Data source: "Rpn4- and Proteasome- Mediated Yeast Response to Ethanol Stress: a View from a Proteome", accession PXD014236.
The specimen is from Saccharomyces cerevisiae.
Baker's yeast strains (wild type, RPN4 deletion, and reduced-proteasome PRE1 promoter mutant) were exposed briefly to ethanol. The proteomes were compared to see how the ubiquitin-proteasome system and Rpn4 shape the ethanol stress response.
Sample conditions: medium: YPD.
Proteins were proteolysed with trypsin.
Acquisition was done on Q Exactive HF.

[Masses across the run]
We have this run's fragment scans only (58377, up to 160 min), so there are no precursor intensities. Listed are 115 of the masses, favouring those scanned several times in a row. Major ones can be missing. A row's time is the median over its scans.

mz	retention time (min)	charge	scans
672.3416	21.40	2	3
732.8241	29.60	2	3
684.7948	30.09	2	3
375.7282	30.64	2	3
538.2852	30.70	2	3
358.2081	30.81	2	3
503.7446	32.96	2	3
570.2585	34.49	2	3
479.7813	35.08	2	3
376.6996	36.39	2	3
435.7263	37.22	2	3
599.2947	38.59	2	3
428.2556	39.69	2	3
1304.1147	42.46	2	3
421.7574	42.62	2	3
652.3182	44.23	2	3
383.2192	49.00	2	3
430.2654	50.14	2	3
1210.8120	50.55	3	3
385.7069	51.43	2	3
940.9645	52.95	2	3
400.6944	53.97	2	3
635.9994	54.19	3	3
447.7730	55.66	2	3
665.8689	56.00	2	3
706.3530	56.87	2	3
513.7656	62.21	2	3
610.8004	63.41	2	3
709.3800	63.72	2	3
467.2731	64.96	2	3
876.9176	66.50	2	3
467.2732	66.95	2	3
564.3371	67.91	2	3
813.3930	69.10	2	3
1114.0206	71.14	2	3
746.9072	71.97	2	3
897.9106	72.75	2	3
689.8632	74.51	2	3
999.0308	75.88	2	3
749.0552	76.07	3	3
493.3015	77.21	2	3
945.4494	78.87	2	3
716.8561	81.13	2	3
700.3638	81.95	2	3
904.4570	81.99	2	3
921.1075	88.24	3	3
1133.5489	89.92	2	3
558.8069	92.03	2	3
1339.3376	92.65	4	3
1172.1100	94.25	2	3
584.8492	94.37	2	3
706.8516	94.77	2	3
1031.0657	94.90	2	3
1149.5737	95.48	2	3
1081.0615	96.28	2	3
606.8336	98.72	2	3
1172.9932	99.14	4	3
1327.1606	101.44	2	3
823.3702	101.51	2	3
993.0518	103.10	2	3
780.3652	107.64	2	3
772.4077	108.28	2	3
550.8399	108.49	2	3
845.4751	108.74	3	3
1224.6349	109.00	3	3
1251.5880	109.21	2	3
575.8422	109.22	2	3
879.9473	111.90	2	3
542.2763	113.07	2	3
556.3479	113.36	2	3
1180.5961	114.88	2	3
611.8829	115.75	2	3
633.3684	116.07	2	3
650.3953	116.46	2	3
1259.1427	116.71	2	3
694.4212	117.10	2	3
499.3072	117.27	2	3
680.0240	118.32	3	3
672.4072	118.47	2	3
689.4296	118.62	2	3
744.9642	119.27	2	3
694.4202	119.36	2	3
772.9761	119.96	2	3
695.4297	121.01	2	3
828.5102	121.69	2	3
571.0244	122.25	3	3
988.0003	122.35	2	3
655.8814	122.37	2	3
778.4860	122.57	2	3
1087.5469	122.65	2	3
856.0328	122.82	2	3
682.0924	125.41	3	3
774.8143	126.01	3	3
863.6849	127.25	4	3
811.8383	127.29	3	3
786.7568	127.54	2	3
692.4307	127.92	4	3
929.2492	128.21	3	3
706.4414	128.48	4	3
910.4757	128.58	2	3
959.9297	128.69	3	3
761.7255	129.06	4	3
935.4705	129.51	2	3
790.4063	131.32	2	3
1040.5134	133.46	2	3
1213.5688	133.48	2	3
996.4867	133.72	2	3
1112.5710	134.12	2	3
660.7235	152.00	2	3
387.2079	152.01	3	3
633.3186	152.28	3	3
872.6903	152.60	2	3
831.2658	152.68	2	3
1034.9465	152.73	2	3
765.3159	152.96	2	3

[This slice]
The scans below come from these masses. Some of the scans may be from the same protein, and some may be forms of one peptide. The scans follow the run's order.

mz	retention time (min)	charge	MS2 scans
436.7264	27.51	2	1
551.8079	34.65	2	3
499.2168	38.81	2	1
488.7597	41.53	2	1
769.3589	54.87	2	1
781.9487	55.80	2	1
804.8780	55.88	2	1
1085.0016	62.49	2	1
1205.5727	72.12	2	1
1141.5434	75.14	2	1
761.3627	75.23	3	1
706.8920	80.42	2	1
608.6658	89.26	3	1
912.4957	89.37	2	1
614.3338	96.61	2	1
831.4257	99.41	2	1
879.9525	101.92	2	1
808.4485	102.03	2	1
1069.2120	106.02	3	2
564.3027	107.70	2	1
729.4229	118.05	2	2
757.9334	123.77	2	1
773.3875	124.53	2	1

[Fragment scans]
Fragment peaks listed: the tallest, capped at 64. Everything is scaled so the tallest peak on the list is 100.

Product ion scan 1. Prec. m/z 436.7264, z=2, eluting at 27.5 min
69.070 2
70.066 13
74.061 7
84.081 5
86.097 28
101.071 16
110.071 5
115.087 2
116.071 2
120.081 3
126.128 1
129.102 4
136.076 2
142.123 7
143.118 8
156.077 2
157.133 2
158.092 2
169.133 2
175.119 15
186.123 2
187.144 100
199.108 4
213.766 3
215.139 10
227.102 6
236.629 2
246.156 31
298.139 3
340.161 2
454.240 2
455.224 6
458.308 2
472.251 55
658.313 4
Assignment: TIADPEAR, 95%
Marked peaks: 175.119 (y1); 246.156 (y2); 472.251 (y4); 236.629 (y4^2); 658.313 (y6); 215.139 (b2); 158.092 (y1-NH3); 454.240 (y4-H2O); 455.224 (y4-NH3); 74.061 (a1); 187.144 (a2); 199.108 (internal PE-CO); 227.102 (internal PE); 298.139 (internal PEA); 70.066 (imm. P); 86.097 (imm. L/I)

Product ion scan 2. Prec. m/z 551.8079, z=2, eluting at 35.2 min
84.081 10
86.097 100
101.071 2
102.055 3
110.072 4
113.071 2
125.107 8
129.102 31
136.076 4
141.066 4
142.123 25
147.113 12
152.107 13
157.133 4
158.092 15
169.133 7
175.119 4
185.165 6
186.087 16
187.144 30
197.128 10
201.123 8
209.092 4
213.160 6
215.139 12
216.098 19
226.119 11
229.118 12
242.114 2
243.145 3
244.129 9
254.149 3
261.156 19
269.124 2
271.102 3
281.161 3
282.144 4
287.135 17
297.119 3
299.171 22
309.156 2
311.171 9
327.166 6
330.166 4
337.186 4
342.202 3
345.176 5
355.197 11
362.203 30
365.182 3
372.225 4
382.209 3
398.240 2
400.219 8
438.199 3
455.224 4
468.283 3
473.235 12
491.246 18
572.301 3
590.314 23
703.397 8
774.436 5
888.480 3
Assignment: LTNAIVETNK, 99%
Marked peaks: 147.113 (y1); 261.156 (y2); 362.203 (y3); 491.246 (y4); 590.314 (y5); 703.397 (y6); 774.436 (y7); 888.480 (y8); 215.139 (b2); 400.219 (b4); 129.102 (y1-H2O); 243.145 (y2-H2O); 244.129 (y2-NH3); 345.176 (y3-NH3); 473.235 (y4-H2O); 572.301 (y5-H2O); 197.128 (b2-H2O); 311.171 (b3-H2O); 382.209 (b4-H2O); 187.144 (a2); 372.225 (a4); 158.092 (internal NA-CO); 185.165 (internal IV-CO); 186.087 (internal NA); 201.123 (internal VE-CO); 213.160 (internal IV); 216.098 (internal TN); 229.118 (internal VE); 269.124 (internal TNA-H2O); 287.135 (internal TNA); 299.171 (internal NAI); 330.166 (internal VET); 342.202 (internal IVE); 398.240 (internal NAIV); 84.081 (imm. K-NH3); 86.097 (imm. L/I); 102.055 (imm. E)

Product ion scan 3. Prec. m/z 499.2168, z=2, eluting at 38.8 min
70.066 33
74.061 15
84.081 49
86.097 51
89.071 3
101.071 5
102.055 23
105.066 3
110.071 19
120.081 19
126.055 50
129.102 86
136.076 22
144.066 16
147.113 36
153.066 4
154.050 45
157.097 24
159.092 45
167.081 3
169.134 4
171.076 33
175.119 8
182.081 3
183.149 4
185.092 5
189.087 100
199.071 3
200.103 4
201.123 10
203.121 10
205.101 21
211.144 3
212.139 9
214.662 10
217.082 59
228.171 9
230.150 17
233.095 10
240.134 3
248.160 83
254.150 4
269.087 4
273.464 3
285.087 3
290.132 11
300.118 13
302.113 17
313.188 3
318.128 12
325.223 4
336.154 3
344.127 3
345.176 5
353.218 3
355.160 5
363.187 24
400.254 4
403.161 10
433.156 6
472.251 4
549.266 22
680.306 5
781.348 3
Assignment: SETMWDTK, 99%
Marked peaks: 147.113 (y1); 248.160 (y2); 363.187 (y3); 549.266 (y4); 680.306 (y5); 781.348 (y6); 217.082 (b2); 318.128 (b3); 129.102 (y1-H2O); 230.150 (y2-H2O); 345.176 (y3-H2O); 199.071 (b2-H2O); 300.118 (b3-H2O); 189.087 (a2); 290.132 (a3); 403.161 (internal WDT); 433.156 (internal MWD); 74.061 (imm. T); 84.081 (imm. K-NH3); 102.055 (imm. E); 159.092 (imm. W)

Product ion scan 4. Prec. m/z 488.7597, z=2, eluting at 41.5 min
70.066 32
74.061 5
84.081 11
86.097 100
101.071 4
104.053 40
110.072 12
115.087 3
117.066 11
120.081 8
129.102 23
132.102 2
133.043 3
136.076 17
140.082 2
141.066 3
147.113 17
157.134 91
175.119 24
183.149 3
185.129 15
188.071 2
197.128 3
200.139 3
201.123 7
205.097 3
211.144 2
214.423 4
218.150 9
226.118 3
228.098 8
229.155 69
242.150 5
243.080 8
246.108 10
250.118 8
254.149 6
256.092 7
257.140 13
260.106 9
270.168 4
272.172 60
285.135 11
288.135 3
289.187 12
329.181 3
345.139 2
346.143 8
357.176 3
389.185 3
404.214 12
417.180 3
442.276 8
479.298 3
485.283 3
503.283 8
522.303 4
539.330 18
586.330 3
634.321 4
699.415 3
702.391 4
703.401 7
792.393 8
Assignment: AISAMVDAAK, 99%
Marked peaks: 147.113 (y1); 218.150 (y2); 289.187 (y3); 404.214 (y4); 503.283 (y5); 634.321 (y6); 792.393 (y8); 185.129 (b2); 129.102 (y1-H2O); 200.139 (y2-H2O); 201.123 (y2-NH3); 254.149 (b3-H2O); 157.134 (a2); 346.143 (internal MVD); 357.176 (internal VDAA); 389.185 (internal SAMV); 417.180 (internal AMVD); 84.081 (imm. K-NH3); 86.097 (imm. L/I); 104.053 (imm. M)

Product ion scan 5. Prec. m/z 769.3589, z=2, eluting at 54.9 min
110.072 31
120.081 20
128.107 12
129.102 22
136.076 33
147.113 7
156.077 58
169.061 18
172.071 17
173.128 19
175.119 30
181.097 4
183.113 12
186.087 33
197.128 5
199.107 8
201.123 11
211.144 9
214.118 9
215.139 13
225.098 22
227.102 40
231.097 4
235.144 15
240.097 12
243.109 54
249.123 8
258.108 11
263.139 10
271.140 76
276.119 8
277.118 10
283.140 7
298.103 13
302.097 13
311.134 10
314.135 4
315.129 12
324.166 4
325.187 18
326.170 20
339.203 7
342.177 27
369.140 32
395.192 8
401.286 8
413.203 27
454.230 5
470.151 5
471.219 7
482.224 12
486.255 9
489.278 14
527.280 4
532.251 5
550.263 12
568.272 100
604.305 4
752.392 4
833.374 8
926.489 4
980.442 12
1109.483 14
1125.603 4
Assignment: VGNVGEDDAIPEVSH, 99%
Marked peaks: 156.077 (y1); 243.109 (y2); 342.177 (y3); 471.219 (y4); 568.272 (y5); 752.392 (y7); 271.140 (b3); 225.098 (y2-H2O); 324.166 (y3-H2O); 550.263 (y5-H2O); 129.102 (a2); 302.097 (internal GED); 326.170 (internal PEV); 413.203 (internal PEVS); 110.072 (imm. H)

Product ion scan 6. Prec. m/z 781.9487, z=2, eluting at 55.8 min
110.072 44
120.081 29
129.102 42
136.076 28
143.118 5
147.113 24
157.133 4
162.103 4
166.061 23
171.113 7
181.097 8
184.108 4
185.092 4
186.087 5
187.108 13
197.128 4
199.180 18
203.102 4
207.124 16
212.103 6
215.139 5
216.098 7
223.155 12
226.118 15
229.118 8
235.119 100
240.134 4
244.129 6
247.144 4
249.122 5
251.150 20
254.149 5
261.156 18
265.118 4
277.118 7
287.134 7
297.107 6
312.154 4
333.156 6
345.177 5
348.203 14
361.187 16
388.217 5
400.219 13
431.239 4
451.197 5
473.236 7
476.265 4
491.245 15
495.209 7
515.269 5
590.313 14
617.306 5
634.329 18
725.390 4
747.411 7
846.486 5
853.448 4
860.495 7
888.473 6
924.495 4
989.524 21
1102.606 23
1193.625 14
Relative to scan 2, the neutral mass is about 460.28 Da heavier. The peaks in common include that scan's y1, y2, y4, y5 and y8. Moved by the same mass: that scan's b4 to 860.495 (b8 here).
Assignment: LLPHLTNAIVETNK, 99%
Marked peaks: 147.113 (y1); 261.156 (y2); 491.245 (y4); 590.313 (y5); 888.473 (y8); 989.524 (y9); 1102.606 (y10); 860.495 (b8); 129.102 (y1-H2O); 244.129 (y2-NH3); 345.177 (y3-NH3); 473.236 (y4-H2O); 199.180 (a2); 287.134 (internal TNA); 348.203 (internal LPH); 400.219 (internal LTNA); 634.329 (internal PHLTNA); 110.072 (imm. H)

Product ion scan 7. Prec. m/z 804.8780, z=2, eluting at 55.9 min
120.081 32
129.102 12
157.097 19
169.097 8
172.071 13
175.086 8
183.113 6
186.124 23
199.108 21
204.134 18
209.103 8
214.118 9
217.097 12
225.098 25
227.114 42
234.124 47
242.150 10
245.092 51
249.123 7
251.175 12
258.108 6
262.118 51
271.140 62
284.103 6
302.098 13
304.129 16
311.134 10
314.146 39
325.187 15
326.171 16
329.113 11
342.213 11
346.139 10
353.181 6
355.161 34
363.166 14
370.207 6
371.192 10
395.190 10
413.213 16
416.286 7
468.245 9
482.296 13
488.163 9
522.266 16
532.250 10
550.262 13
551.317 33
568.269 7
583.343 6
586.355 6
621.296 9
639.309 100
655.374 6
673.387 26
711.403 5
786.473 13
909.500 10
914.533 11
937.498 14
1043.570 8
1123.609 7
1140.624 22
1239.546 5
Compared with scan 5, the neutral mass is about 71.04 Da heavier. The peaks in common include that scan's b3. Shifted by that mass: scan 5's y1 to 227.114 (y2 here), y2 to 314.146 (y3 here), y3 to 413.213 (y4 here), y5 to 639.309 (y6 here).
Assignment: VGNVGEDDAIPEVSHA, 90%
Marked peaks: 227.114 (y2); 314.146 (y3); 413.213 (y4); 639.309 (y6); 1239.546 (y12); 157.097 (b2); 271.140 (b3); 370.207 (b4); 209.103 (y2-H2O); 621.296 (y6-H2O); 353.181 (b4-NH3); 129.102 (a2); 342.213 (a4); 302.098 (internal GED); 326.171 (internal PEV); 550.262 (internal PEVSH)

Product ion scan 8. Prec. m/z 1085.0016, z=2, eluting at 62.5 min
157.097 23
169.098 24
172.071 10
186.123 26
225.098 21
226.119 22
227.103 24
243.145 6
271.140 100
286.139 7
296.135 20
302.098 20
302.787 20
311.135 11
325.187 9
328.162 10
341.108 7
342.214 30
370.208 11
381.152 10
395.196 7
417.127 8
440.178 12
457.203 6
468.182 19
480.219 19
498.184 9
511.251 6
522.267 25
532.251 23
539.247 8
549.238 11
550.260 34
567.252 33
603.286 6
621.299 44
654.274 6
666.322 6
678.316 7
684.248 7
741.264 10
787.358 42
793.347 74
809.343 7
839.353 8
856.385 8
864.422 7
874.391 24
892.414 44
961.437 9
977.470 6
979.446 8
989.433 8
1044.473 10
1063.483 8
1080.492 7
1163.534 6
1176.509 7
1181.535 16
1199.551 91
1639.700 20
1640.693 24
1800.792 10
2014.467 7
Against scan 7, this peptide measures about 560.25 Da heavier. The peaks in common include that scan's b2, b3 and b4. Moved by the same mass: scan 7's y2 to 787.358 (y8 here), y3 to 874.391 (y9 here), y6 to 1199.551 (y12 here).
Assignment: VGNVGEDDAIPEVSHAGDVSTT, 90%
Marked peaks: 787.358 (y8); 874.391 (y9); 1199.551 (y12); 157.097 (b2); 271.140 (b3); 370.208 (b4); 856.385 (y9-H2O); 1181.535 (y12-H2O); 539.247 (b6-NH3); 654.274 (b7-NH3); 839.353 (b9-H2O); 243.145 (a3); 342.214 (a4); 286.139 (internal VGE); 296.135 (internal SHA); 302.098 (internal GED); 328.162 (internal GNVG); 381.152 (internal HAGD); 417.127 (internal GEDD); 550.260 (internal PEVSH); 621.299 (internal PEVSHA)

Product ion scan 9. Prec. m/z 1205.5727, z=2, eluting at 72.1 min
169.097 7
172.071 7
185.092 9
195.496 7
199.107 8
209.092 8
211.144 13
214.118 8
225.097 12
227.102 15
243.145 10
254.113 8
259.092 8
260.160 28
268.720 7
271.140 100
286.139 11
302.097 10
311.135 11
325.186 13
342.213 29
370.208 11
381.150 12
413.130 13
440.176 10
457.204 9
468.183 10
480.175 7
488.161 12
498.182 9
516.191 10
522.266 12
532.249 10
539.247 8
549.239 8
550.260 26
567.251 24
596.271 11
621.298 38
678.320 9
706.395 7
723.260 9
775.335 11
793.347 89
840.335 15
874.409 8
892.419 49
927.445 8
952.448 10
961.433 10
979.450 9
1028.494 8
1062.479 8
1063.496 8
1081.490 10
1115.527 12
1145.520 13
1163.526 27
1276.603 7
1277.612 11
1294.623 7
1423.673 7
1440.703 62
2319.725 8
Compared with scan 8, the neutral mass is about 241.14 Da heavier. Shared peaks include scan 8's b3 and b4. Shifted by that mass: scan 8's y8 to 1028.494 (y10 here), y9 to 1115.527 (y11 here), y12 to 1440.703 (y14 here).
Assignment: VGNVGEDDAIPEVSHAGDVSTTLQ, 90%
Marked peaks: 260.160 (y2); 1028.494 (y10); 1115.527 (y11); 1440.703 (y14); 271.140 (b3); 370.208 (b4); 874.409 (y9-NH3); 1423.673 (y14-NH3); 254.113 (b3-NH3); 539.247 (b6-NH3); 840.335 (b9-NH3); 952.448 (b10-H2O); 1277.612 (b13-H2O); 243.145 (a3); 342.213 (a4); 286.139 (internal VGE); 302.097 (internal GED); 381.150 (internal HAGD); 550.260 (internal PEVSH); 621.298 (internal PEVSHA)

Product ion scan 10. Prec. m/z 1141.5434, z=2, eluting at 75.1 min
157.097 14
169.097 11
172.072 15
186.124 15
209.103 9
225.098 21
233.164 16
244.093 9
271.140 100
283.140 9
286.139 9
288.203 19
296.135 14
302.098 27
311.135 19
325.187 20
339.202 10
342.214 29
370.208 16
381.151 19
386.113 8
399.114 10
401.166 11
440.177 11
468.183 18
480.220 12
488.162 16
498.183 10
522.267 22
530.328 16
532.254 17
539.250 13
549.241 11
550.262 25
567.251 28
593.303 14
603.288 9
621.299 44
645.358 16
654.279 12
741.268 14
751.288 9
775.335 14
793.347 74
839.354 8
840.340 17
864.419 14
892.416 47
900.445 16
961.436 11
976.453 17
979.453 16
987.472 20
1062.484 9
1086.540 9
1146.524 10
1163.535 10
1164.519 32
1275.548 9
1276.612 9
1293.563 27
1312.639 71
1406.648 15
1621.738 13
Compared with scan 8, the neutral mass is about 113.08 Da heavier. Shared peaks include scan 8's b2, b3 and b4. Shifted by that mass: that scan's y8 to 900.445 (y9 here), y9 to 987.472 (y10 here), y12 to 1312.639 (y13 here).
Assignment: VGNVGEDDAIPEVSHAGDVSTTL, 90%
Marked peaks: 900.445 (y9); 987.472 (y10); 1086.540 (y11); 1312.639 (y13); 157.097 (b2); 271.140 (b3); 370.208 (b4); 539.250 (b6-NH3); 654.279 (b7-NH3); 839.354 (b9-H2O); 840.340 (b9-NH3); 342.214 (a4); 244.093 (internal AGD); 286.139 (internal VGE); 296.135 (internal SHA); 302.098 (internal GED); 381.151 (internal HAGD); 401.166 (internal VGED); 550.262 (internal PEVSH); 621.299 (internal PEVSHA)

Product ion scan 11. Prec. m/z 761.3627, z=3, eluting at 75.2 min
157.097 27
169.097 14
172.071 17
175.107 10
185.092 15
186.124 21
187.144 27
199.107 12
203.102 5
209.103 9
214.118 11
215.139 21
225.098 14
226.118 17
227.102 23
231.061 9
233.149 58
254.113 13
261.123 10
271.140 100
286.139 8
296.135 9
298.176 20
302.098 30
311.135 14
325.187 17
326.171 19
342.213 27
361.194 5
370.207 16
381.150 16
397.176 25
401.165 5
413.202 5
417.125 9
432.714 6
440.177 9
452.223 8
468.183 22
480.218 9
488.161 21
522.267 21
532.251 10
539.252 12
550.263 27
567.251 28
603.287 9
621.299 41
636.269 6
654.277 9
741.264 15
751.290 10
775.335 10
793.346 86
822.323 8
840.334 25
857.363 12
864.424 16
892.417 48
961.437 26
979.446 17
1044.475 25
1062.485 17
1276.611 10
The same neutral mass as scan 10, in a different charge state and at about the same time. Recurring here: that scan's b2, b3 and b4.
Assignment: VGNVGEDDAIPEVSHAGDVSTTL, 60%; else none of these, 40%
Marked peaks: 233.149 (y2); 157.097 (b2); 271.140 (b3); 370.207 (b4); 857.363 (b9); 215.139 (y2-H2O); 254.113 (b3-NH3); 654.277 (b7-NH3); 840.334 (b9-NH3); 342.213 (a4); 286.139 (internal VGE); 296.135 (internal SHA); 302.098 (internal GED); 326.171 (internal PEV); 381.150 (internal HAGD); 401.165 (internal VGED); 413.202 (internal PEVS); 417.125 (internal GEDD); 550.263 (internal PEVSH); 621.299 (internal PEVSHA)

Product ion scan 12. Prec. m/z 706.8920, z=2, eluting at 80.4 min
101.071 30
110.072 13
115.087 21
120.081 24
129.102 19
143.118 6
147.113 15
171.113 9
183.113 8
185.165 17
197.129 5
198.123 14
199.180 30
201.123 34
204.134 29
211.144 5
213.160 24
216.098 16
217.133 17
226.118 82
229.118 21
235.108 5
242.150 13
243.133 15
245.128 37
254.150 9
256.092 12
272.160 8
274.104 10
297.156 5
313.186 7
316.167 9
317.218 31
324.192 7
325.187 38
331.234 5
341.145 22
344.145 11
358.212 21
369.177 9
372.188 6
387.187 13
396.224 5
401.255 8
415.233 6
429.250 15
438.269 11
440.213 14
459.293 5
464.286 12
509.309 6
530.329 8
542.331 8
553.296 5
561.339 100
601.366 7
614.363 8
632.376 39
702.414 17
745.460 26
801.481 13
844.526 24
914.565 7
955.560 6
Assignment: VEDPQVIAPFLGK, 99%
Marked peaks: 147.113 (y1); 204.134 (y2); 317.218 (y3); 464.286 (y4); 561.339 (y5); 632.376 (y6); 745.460 (y7); 844.526 (y8); 229.118 (b2); 344.145 (b3); 129.102 (y1-H2O); 955.560 (y9-NH3); 201.123 (a2); 316.167 (internal APF); 325.187 (internal PQV); 341.145 (internal DPQ); 358.212 (internal PFL); 415.233 (internal PFLG); 429.250 (internal IAPF); 438.269 (internal PQVI); 440.213 (internal DPQV); 509.309 (internal PQVIA); 101.071 (imm. Q); 120.081 (imm. F)

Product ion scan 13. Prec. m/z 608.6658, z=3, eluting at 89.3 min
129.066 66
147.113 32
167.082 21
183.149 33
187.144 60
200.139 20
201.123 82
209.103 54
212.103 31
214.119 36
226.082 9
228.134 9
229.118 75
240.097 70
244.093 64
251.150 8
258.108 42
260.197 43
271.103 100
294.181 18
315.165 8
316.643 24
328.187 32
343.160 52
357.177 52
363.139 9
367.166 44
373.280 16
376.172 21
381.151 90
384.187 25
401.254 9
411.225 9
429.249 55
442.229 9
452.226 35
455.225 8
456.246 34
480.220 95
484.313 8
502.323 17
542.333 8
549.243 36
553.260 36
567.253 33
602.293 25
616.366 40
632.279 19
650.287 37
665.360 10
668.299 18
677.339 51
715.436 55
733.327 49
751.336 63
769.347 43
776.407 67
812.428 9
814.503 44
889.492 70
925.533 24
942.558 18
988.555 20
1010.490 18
Assignment: HAGDVSTTLQVVNELLK, 99%
Marked peaks: 147.113 (y1); 260.197 (y2); 373.280 (y3); 187.144 (y3^2); 502.323 (y4); 616.366 (y5); 715.436 (y6); 814.503 (y7); 942.558 (y8); 209.103 (b2); 381.151 (b4); 480.220 (b5); 567.253 (b6); 668.299 (b7); 769.347 (b8); 1010.490 (b10); 484.313 (y4-H2O); 925.533 (y8-NH3); 363.139 (b4-H2O); 549.243 (b6-H2O); 650.287 (b7-H2O); 751.336 (b8-H2O); 376.172 (b8-H2O^2); 452.226 (a5); 244.093 (internal AGD); 343.160 (internal VNE); 357.177 (internal NEL); 442.229 (internal VVNE); 456.246 (internal VNEL)

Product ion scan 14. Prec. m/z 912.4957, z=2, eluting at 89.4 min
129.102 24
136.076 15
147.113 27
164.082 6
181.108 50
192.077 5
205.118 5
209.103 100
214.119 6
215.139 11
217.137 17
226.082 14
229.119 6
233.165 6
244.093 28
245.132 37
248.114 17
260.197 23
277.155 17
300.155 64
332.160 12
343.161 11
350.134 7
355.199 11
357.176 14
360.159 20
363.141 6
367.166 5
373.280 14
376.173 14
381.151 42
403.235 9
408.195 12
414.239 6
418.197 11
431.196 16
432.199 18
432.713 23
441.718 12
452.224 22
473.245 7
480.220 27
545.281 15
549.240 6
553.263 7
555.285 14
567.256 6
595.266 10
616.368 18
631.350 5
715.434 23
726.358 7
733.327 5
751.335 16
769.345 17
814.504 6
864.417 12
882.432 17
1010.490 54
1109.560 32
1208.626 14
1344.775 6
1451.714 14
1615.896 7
Same neutral mass as scan 13, at another charge and at about the same time. Recurring here: scan 13's b8, b10, y1, y2, y3, y5, y6 and y7.
Assignment: HAGDVSTTLQVVNELLK, 99%
Marked peaks: 147.113 (y1); 260.197 (y2); 373.280 (y3); 616.368 (y5); 715.434 (y6); 814.504 (y7); 1344.775 (y12); 1615.896 (y15); 209.103 (b2); 381.151 (b4); 480.220 (b5); 567.256 (b6); 769.345 (b8); 882.432 (b9); 441.718 (b9^2); 1010.490 (b10); 1109.560 (b11); 555.285 (b11^2); 1208.626 (b12); 1451.714 (b14); 726.358 (b14^2); 129.102 (y1-H2O); 248.114 (b3-H2O); 363.141 (b4-H2O); 549.240 (b6-H2O); 751.335 (b8-H2O); 376.173 (b8-H2O^2); 864.417 (b9-H2O); 432.713 (b9-H2O^2); 181.108 (a2); 452.224 (a5); 214.119 (internal VN); 215.139 (internal TL); 226.082 (internal NE-H2O); 244.093 (internal NE); 343.161 (internal VNE); 357.176 (internal NEL)

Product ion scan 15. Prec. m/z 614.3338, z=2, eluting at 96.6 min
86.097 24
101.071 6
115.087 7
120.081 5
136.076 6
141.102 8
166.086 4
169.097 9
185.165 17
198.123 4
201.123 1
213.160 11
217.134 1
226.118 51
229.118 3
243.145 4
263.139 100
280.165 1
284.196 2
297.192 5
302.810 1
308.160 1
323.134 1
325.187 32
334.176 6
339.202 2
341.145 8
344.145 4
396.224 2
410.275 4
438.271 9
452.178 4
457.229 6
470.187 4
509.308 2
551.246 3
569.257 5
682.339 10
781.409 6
Assignment: LVEDPQVIAPF, 99%
Marked peaks: 166.086 (y1); 263.139 (y2); 334.176 (y3); 213.160 (b2); 457.229 (b4); 682.339 (b6); 781.409 (b7); 185.165 (a2); 141.102 (internal AP-CO); 169.097 (internal AP); 198.123 (internal PQ-CO); 201.123 (internal VE-CO); 226.118 (internal PQ); 229.118 (internal VE); 284.196 (internal VIA); 325.187 (internal PQV); 341.145 (internal DPQ); 344.145 (internal VED); 438.271 (internal PQVI); 470.187 (internal EDPQ); 509.308 (internal PQVIA); 86.097 (imm. L/I); 101.071 (imm. Q); 120.081 (imm. F)

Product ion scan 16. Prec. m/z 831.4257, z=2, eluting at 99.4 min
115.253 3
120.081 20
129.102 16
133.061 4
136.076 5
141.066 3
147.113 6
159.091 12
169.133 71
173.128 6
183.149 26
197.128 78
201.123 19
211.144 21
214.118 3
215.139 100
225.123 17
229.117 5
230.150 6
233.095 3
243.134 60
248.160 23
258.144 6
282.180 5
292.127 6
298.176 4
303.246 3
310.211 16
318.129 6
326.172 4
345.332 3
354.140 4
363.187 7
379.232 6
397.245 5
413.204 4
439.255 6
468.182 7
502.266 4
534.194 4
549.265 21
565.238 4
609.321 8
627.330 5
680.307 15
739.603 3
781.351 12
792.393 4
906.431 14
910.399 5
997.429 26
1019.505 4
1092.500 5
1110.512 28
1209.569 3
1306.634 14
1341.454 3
Relative to scan 3, the neutral mass is about 664.42 Da heavier. The peaks in common include that scan's y1, y2, y3, y4, y5 and y6.
Assignment: ELIPVLSETMWDTK, 99%
Marked peaks: 147.113 (y1); 248.160 (y2); 363.187 (y3); 549.265 (y4); 680.307 (y5); 781.351 (y6); 910.399 (y7); 997.429 (y8); 1110.512 (y9); 1209.569 (y10); 1306.634 (y11); 243.134 (b2); 129.102 (y1-H2O); 230.150 (y2-H2O); 1092.500 (y9-H2O); 225.123 (b2-H2O); 215.139 (a2); 169.133 (internal PV-CO); 173.128 (internal LS-CO); 183.149 (internal IP-CO); 197.128 (internal PV); 201.123 (internal LS); 211.144 (internal IP); 233.095 (internal TM); 310.211 (internal IPV); 318.129 (internal MW); 397.245 (internal PVLS); 627.330 (internal PVLSET); 159.091 (imm. W)

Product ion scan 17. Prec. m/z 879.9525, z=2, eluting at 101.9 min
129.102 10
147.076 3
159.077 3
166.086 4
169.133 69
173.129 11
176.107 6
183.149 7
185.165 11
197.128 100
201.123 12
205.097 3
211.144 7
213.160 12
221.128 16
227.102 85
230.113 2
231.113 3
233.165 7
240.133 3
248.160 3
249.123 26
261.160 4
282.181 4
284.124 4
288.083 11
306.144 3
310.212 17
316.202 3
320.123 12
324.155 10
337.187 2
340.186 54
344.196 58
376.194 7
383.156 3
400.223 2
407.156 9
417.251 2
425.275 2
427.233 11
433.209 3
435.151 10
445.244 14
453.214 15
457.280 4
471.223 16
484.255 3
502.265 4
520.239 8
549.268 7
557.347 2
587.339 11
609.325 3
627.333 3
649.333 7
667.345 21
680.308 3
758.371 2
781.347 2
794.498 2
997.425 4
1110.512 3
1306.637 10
Compared with scan 16, the neutral mass is about 97.05 Da heavier. The peaks in common include that scan's y2, y4, y5, y6, y8, y9 and y11. Moved by the same mass: scan 16's b2 to 340.186 (b3 here).
Assignment: PELIPVLSETMWDTK, 99%
Marked peaks: 248.160 (y2); 549.268 (y4); 680.308 (y5); 781.347 (y6); 997.425 (y8); 1110.512 (y9); 1306.637 (y11); 227.102 (b2); 340.186 (b3); 129.102 (y1-H2O); 310.212 (internal IPV); 627.333 (internal PVLSET)

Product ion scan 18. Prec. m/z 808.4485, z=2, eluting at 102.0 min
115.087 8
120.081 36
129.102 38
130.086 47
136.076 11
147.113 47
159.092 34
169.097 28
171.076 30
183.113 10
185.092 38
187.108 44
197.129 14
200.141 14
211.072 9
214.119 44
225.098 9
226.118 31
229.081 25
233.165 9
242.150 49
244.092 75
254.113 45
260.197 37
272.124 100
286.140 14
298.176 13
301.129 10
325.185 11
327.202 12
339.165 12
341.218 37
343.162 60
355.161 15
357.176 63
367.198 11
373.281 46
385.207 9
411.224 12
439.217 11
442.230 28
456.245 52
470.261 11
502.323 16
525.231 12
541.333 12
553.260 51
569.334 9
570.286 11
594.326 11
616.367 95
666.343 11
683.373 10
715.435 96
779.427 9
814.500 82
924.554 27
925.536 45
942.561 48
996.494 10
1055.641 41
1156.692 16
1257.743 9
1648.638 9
Relative to scan 13, this peptide measures about 208.09 Da lighter. Recurring here: scan 13's y1, y2, y3, y4, y5, y6, y7 and y8. Shifted by that mass: that scan's b5 to 272.124 (b3 here).
Assignment: GDVSTTLQVVNELLK, 99%
Marked peaks: 147.113 (y1); 260.197 (y2); 373.281 (y3); 502.323 (y4); 616.367 (y5); 715.435 (y6); 814.500 (y7); 942.561 (y8); 1055.641 (y9); 1156.692 (y10); 1257.743 (y11); 272.124 (b3); 129.102 (y1-H2O); 130.086 (y1-NH3); 924.554 (y8-H2O); 925.536 (y8-NH3); 254.113 (b3-H2O); 169.097 (internal VS-H2O); 187.108 (internal VS); 214.119 (internal VN); 242.150 (internal LQ); 244.092 (internal NE); 327.202 (internal QVV); 339.165 (internal NEL-H2O); 341.218 (internal LQV); 343.162 (internal VNE); 357.176 (internal NEL); 442.230 (internal VVNE); 456.245 (internal VNEL); 470.261 (internal NELL)

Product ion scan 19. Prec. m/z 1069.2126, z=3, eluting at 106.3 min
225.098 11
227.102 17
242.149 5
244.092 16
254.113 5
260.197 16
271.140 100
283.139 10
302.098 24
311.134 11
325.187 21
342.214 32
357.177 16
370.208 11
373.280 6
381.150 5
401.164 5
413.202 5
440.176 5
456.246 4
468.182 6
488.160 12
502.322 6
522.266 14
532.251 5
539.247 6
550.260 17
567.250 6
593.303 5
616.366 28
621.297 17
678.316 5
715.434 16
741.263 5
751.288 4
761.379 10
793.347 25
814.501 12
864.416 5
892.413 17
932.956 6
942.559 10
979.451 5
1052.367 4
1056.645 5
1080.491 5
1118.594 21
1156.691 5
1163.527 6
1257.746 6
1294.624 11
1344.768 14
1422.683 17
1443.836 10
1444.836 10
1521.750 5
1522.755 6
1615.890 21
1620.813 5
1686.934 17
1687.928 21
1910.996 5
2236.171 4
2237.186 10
Relative to scan 9, the neutral mass is about 795.49 Da heavier. The peaks in common include scan 9's b3 and b4. Shifted by that mass: that scan's y14 to 2236.171 (y21 here).
Assignment: VGNVGEDDAIPEVSHAGDVSTTLQVVNELLK, 99%
Marked peaks: 260.197 (y2); 373.280 (y3); 502.322 (y4); 616.366 (y5); 715.434 (y6); 814.501 (y7); 942.559 (y8); 1156.691 (y10); 1257.746 (y11); 1344.768 (y12); 1443.836 (y13); 1615.890 (y15); 1686.934 (y16); 2236.171 (y21); 1118.594 (y21^2); 271.140 (b3); 370.208 (b4); 254.113 (b3-NH3); 539.247 (b6-NH3); 1521.750 (b30-NH3^2); 342.214 (a4); 225.098 (internal SH); 227.102 (internal PE); 242.149 (internal LQ); 244.092 (internal NE); 302.098 (internal GED); 357.177 (internal NEL); 381.150 (internal HAGD); 401.164 (internal VGED); 413.202 (internal PEVS); 456.246 (internal VNEL); 550.260 (internal PEVSH); 621.297 (internal PEVSHA); 1444.836 (y13 iso1); 1687.928 (y16 iso1); 2237.186 (y21 iso1)

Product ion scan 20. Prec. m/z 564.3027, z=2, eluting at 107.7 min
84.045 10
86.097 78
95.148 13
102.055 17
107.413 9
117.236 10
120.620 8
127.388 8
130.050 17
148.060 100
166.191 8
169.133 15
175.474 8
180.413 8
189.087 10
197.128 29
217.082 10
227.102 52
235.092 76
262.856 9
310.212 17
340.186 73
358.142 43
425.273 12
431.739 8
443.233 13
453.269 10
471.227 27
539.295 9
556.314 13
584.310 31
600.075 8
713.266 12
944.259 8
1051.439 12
Assignment: MPELIPVLSE, 99%
Marked peaks: 148.060 (y1); 235.092 (y2); 358.142 (b3); 471.227 (b4); 584.310 (b5); 130.050 (y1-H2O); 217.082 (y2-H2O); 443.233 (a4); 556.314 (a5); 169.133 (internal PV-CO); 197.128 (internal PV); 227.102 (internal PE); 310.212 (internal IPV); 340.186 (internal PEL); 453.269 (internal PELI); 84.045 (imm. E-H2O); 86.097 (imm. L/I); 102.055 (imm. E)

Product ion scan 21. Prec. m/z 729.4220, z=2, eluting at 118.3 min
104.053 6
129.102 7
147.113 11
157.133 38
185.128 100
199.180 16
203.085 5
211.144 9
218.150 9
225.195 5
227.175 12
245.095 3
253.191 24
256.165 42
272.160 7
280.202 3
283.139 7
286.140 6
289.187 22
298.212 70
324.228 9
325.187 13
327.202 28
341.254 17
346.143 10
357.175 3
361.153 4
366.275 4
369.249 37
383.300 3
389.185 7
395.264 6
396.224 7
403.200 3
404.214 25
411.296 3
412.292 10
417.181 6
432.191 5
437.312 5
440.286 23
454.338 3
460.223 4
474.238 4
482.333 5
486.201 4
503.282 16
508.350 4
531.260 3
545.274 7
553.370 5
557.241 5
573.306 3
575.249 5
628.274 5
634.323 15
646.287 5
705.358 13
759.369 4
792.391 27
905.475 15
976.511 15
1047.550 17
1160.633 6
Relative to scan 4, this peptide measures about 481.32 Da heavier. The peaks in common include that scan's y1, y2, y3, y4, y5, y6 and y8.
Assignment: IAILAAISAMVDAAK, 99%
Marked peaks: 147.113 (y1); 218.150 (y2); 289.187 (y3); 404.214 (y4); 503.282 (y5); 634.323 (y6); 705.358 (y7); 792.391 (y8); 905.475 (y9); 976.511 (y10); 1047.550 (y11); 1160.633 (y12); 185.128 (b2); 298.212 (b3); 411.296 (b4); 482.333 (b5); 553.370 (b6); 129.102 (y1-H2O); 272.160 (y3-NH3); 280.202 (b3-H2O); 157.133 (a2); 383.300 (a4); 454.338 (a5); 199.180 (internal IL-CO); 203.085 (internal AM); 227.175 (internal IL); 256.165 (internal LAA); 286.140 (internal VDA); 346.143 (internal MVD); 357.175 (internal VDAA); 369.249 (internal AILA); 389.185 (internal SAMV); 403.200 (internal ISAM); 417.181 (internal AMVD); 104.053 (imm. M)

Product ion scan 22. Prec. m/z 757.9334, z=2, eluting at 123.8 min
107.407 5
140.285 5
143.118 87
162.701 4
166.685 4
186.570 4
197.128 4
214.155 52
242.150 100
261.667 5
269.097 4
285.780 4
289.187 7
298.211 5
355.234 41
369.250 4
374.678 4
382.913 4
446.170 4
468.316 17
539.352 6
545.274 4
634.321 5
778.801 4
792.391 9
Against scan 21, this peptide measures about 57.02 Da heavier. Shared peaks include that scan's y3, y6 and y8. Moved by the same mass: that scan's b2 to 242.150, b3 to 355.234, b4 to 468.316, b5 to 539.352.
Assignment: [Carbamidomethyl]-IAILAAISAMVDAAK, 75%; else none of these, 25%
Marked peaks: 289.187 (y3); 634.321 (y6); 792.391 (y8); 242.150 (b2); 355.234 (b3); 468.316 (b4); 539.352 (b5); 143.118 (a1); 214.155 (a2); 298.211 (internal AIL); 369.250 (internal AILA)

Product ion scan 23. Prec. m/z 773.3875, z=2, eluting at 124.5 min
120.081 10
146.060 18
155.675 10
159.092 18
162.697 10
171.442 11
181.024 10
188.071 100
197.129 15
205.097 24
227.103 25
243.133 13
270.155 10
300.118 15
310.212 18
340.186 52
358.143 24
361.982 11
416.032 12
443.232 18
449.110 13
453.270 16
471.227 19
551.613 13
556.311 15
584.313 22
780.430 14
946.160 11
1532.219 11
Compared with scan 20, the neutral mass is about 418.17 Da heavier. The peaks in common include that scan's b3, b4 and b5.
Assignment: MPELIPVLSETMW, 90%
Marked peaks: 205.097 (y1); 358.143 (b3); 471.227 (b4); 584.313 (b5); 780.430 (b7); 443.232 (a4); 310.212 (internal IPV); 340.186 (internal PEL); 453.270 (internal PELI); 159.092 (imm. W)

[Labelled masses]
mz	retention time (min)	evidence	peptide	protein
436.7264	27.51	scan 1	TIADPEAR	YEF3 (or a close relative)
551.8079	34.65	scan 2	LTNAIVETNK	YEF3
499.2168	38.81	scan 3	SETMWDTK	YEF3
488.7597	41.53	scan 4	AISAMVDAAK	YEF3
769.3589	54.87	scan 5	VGNVGEDDAIPEVSH	YEF3
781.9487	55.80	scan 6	LLPHLTNAIVETNK	YEF3
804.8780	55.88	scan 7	VGNVGEDDAIPEVSHA	YEF3
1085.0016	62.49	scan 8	VGNVGEDDAIPEVSHAGDVSTT	YEF3
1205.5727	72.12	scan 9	VGNVGEDDAIPEVSHAGDVSTTLQ	YEF3
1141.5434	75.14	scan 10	VGNVGEDDAIPEVSHAGDVSTTL	YEF3
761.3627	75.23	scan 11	VGNVGEDDAIPEVSHAGDVSTTL (uncertain)	YEF3, if the peptide is right
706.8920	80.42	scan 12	VEDPQVIAPFLGK	YEF3
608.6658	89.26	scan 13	HAGDVSTTLQVVNELLK	YEF3
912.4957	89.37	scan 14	HAGDVSTTLQVVNELLK	YEF3
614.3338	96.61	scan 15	LVEDPQVIAPF	YEF3
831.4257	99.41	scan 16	ELIPVLSETMWDTK	YEF3
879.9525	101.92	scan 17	PELIPVLSETMWDTK	YEF3
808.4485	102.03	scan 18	GDVSTTLQVVNELLK	YEF3
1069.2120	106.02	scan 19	VGNVGEDDAIPEVSHAGDVSTTLQVVNELLK	YEF3
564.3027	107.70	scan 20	MPELIPVLSE	YEF3 (or a close relative)
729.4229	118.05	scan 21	IAILAAISAMVDAAK	YEF3
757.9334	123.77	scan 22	[Carbamidomethyl]-IAILAAISAMVDAAK (uncertain)	YEF3, if the peptide is right
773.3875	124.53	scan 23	MPELIPVLSETMW	YEF3

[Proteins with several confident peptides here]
- Scans 1, 2, 3, 4, 5, 6, 7, 8, 9, 10, 12, 13, 14, 15, 16, 17, 18, 19, 20, 21 and 23: 20 peptides of Elongation factor 3A (YEF3, P16521). These scans cover residues 129-142, 147-161, 168-183, 276-289, 300-307 and 320-350 of its 1044 residues. 2 of the peptides could also come from a close relative. Scans 11 and 22 may belong here too.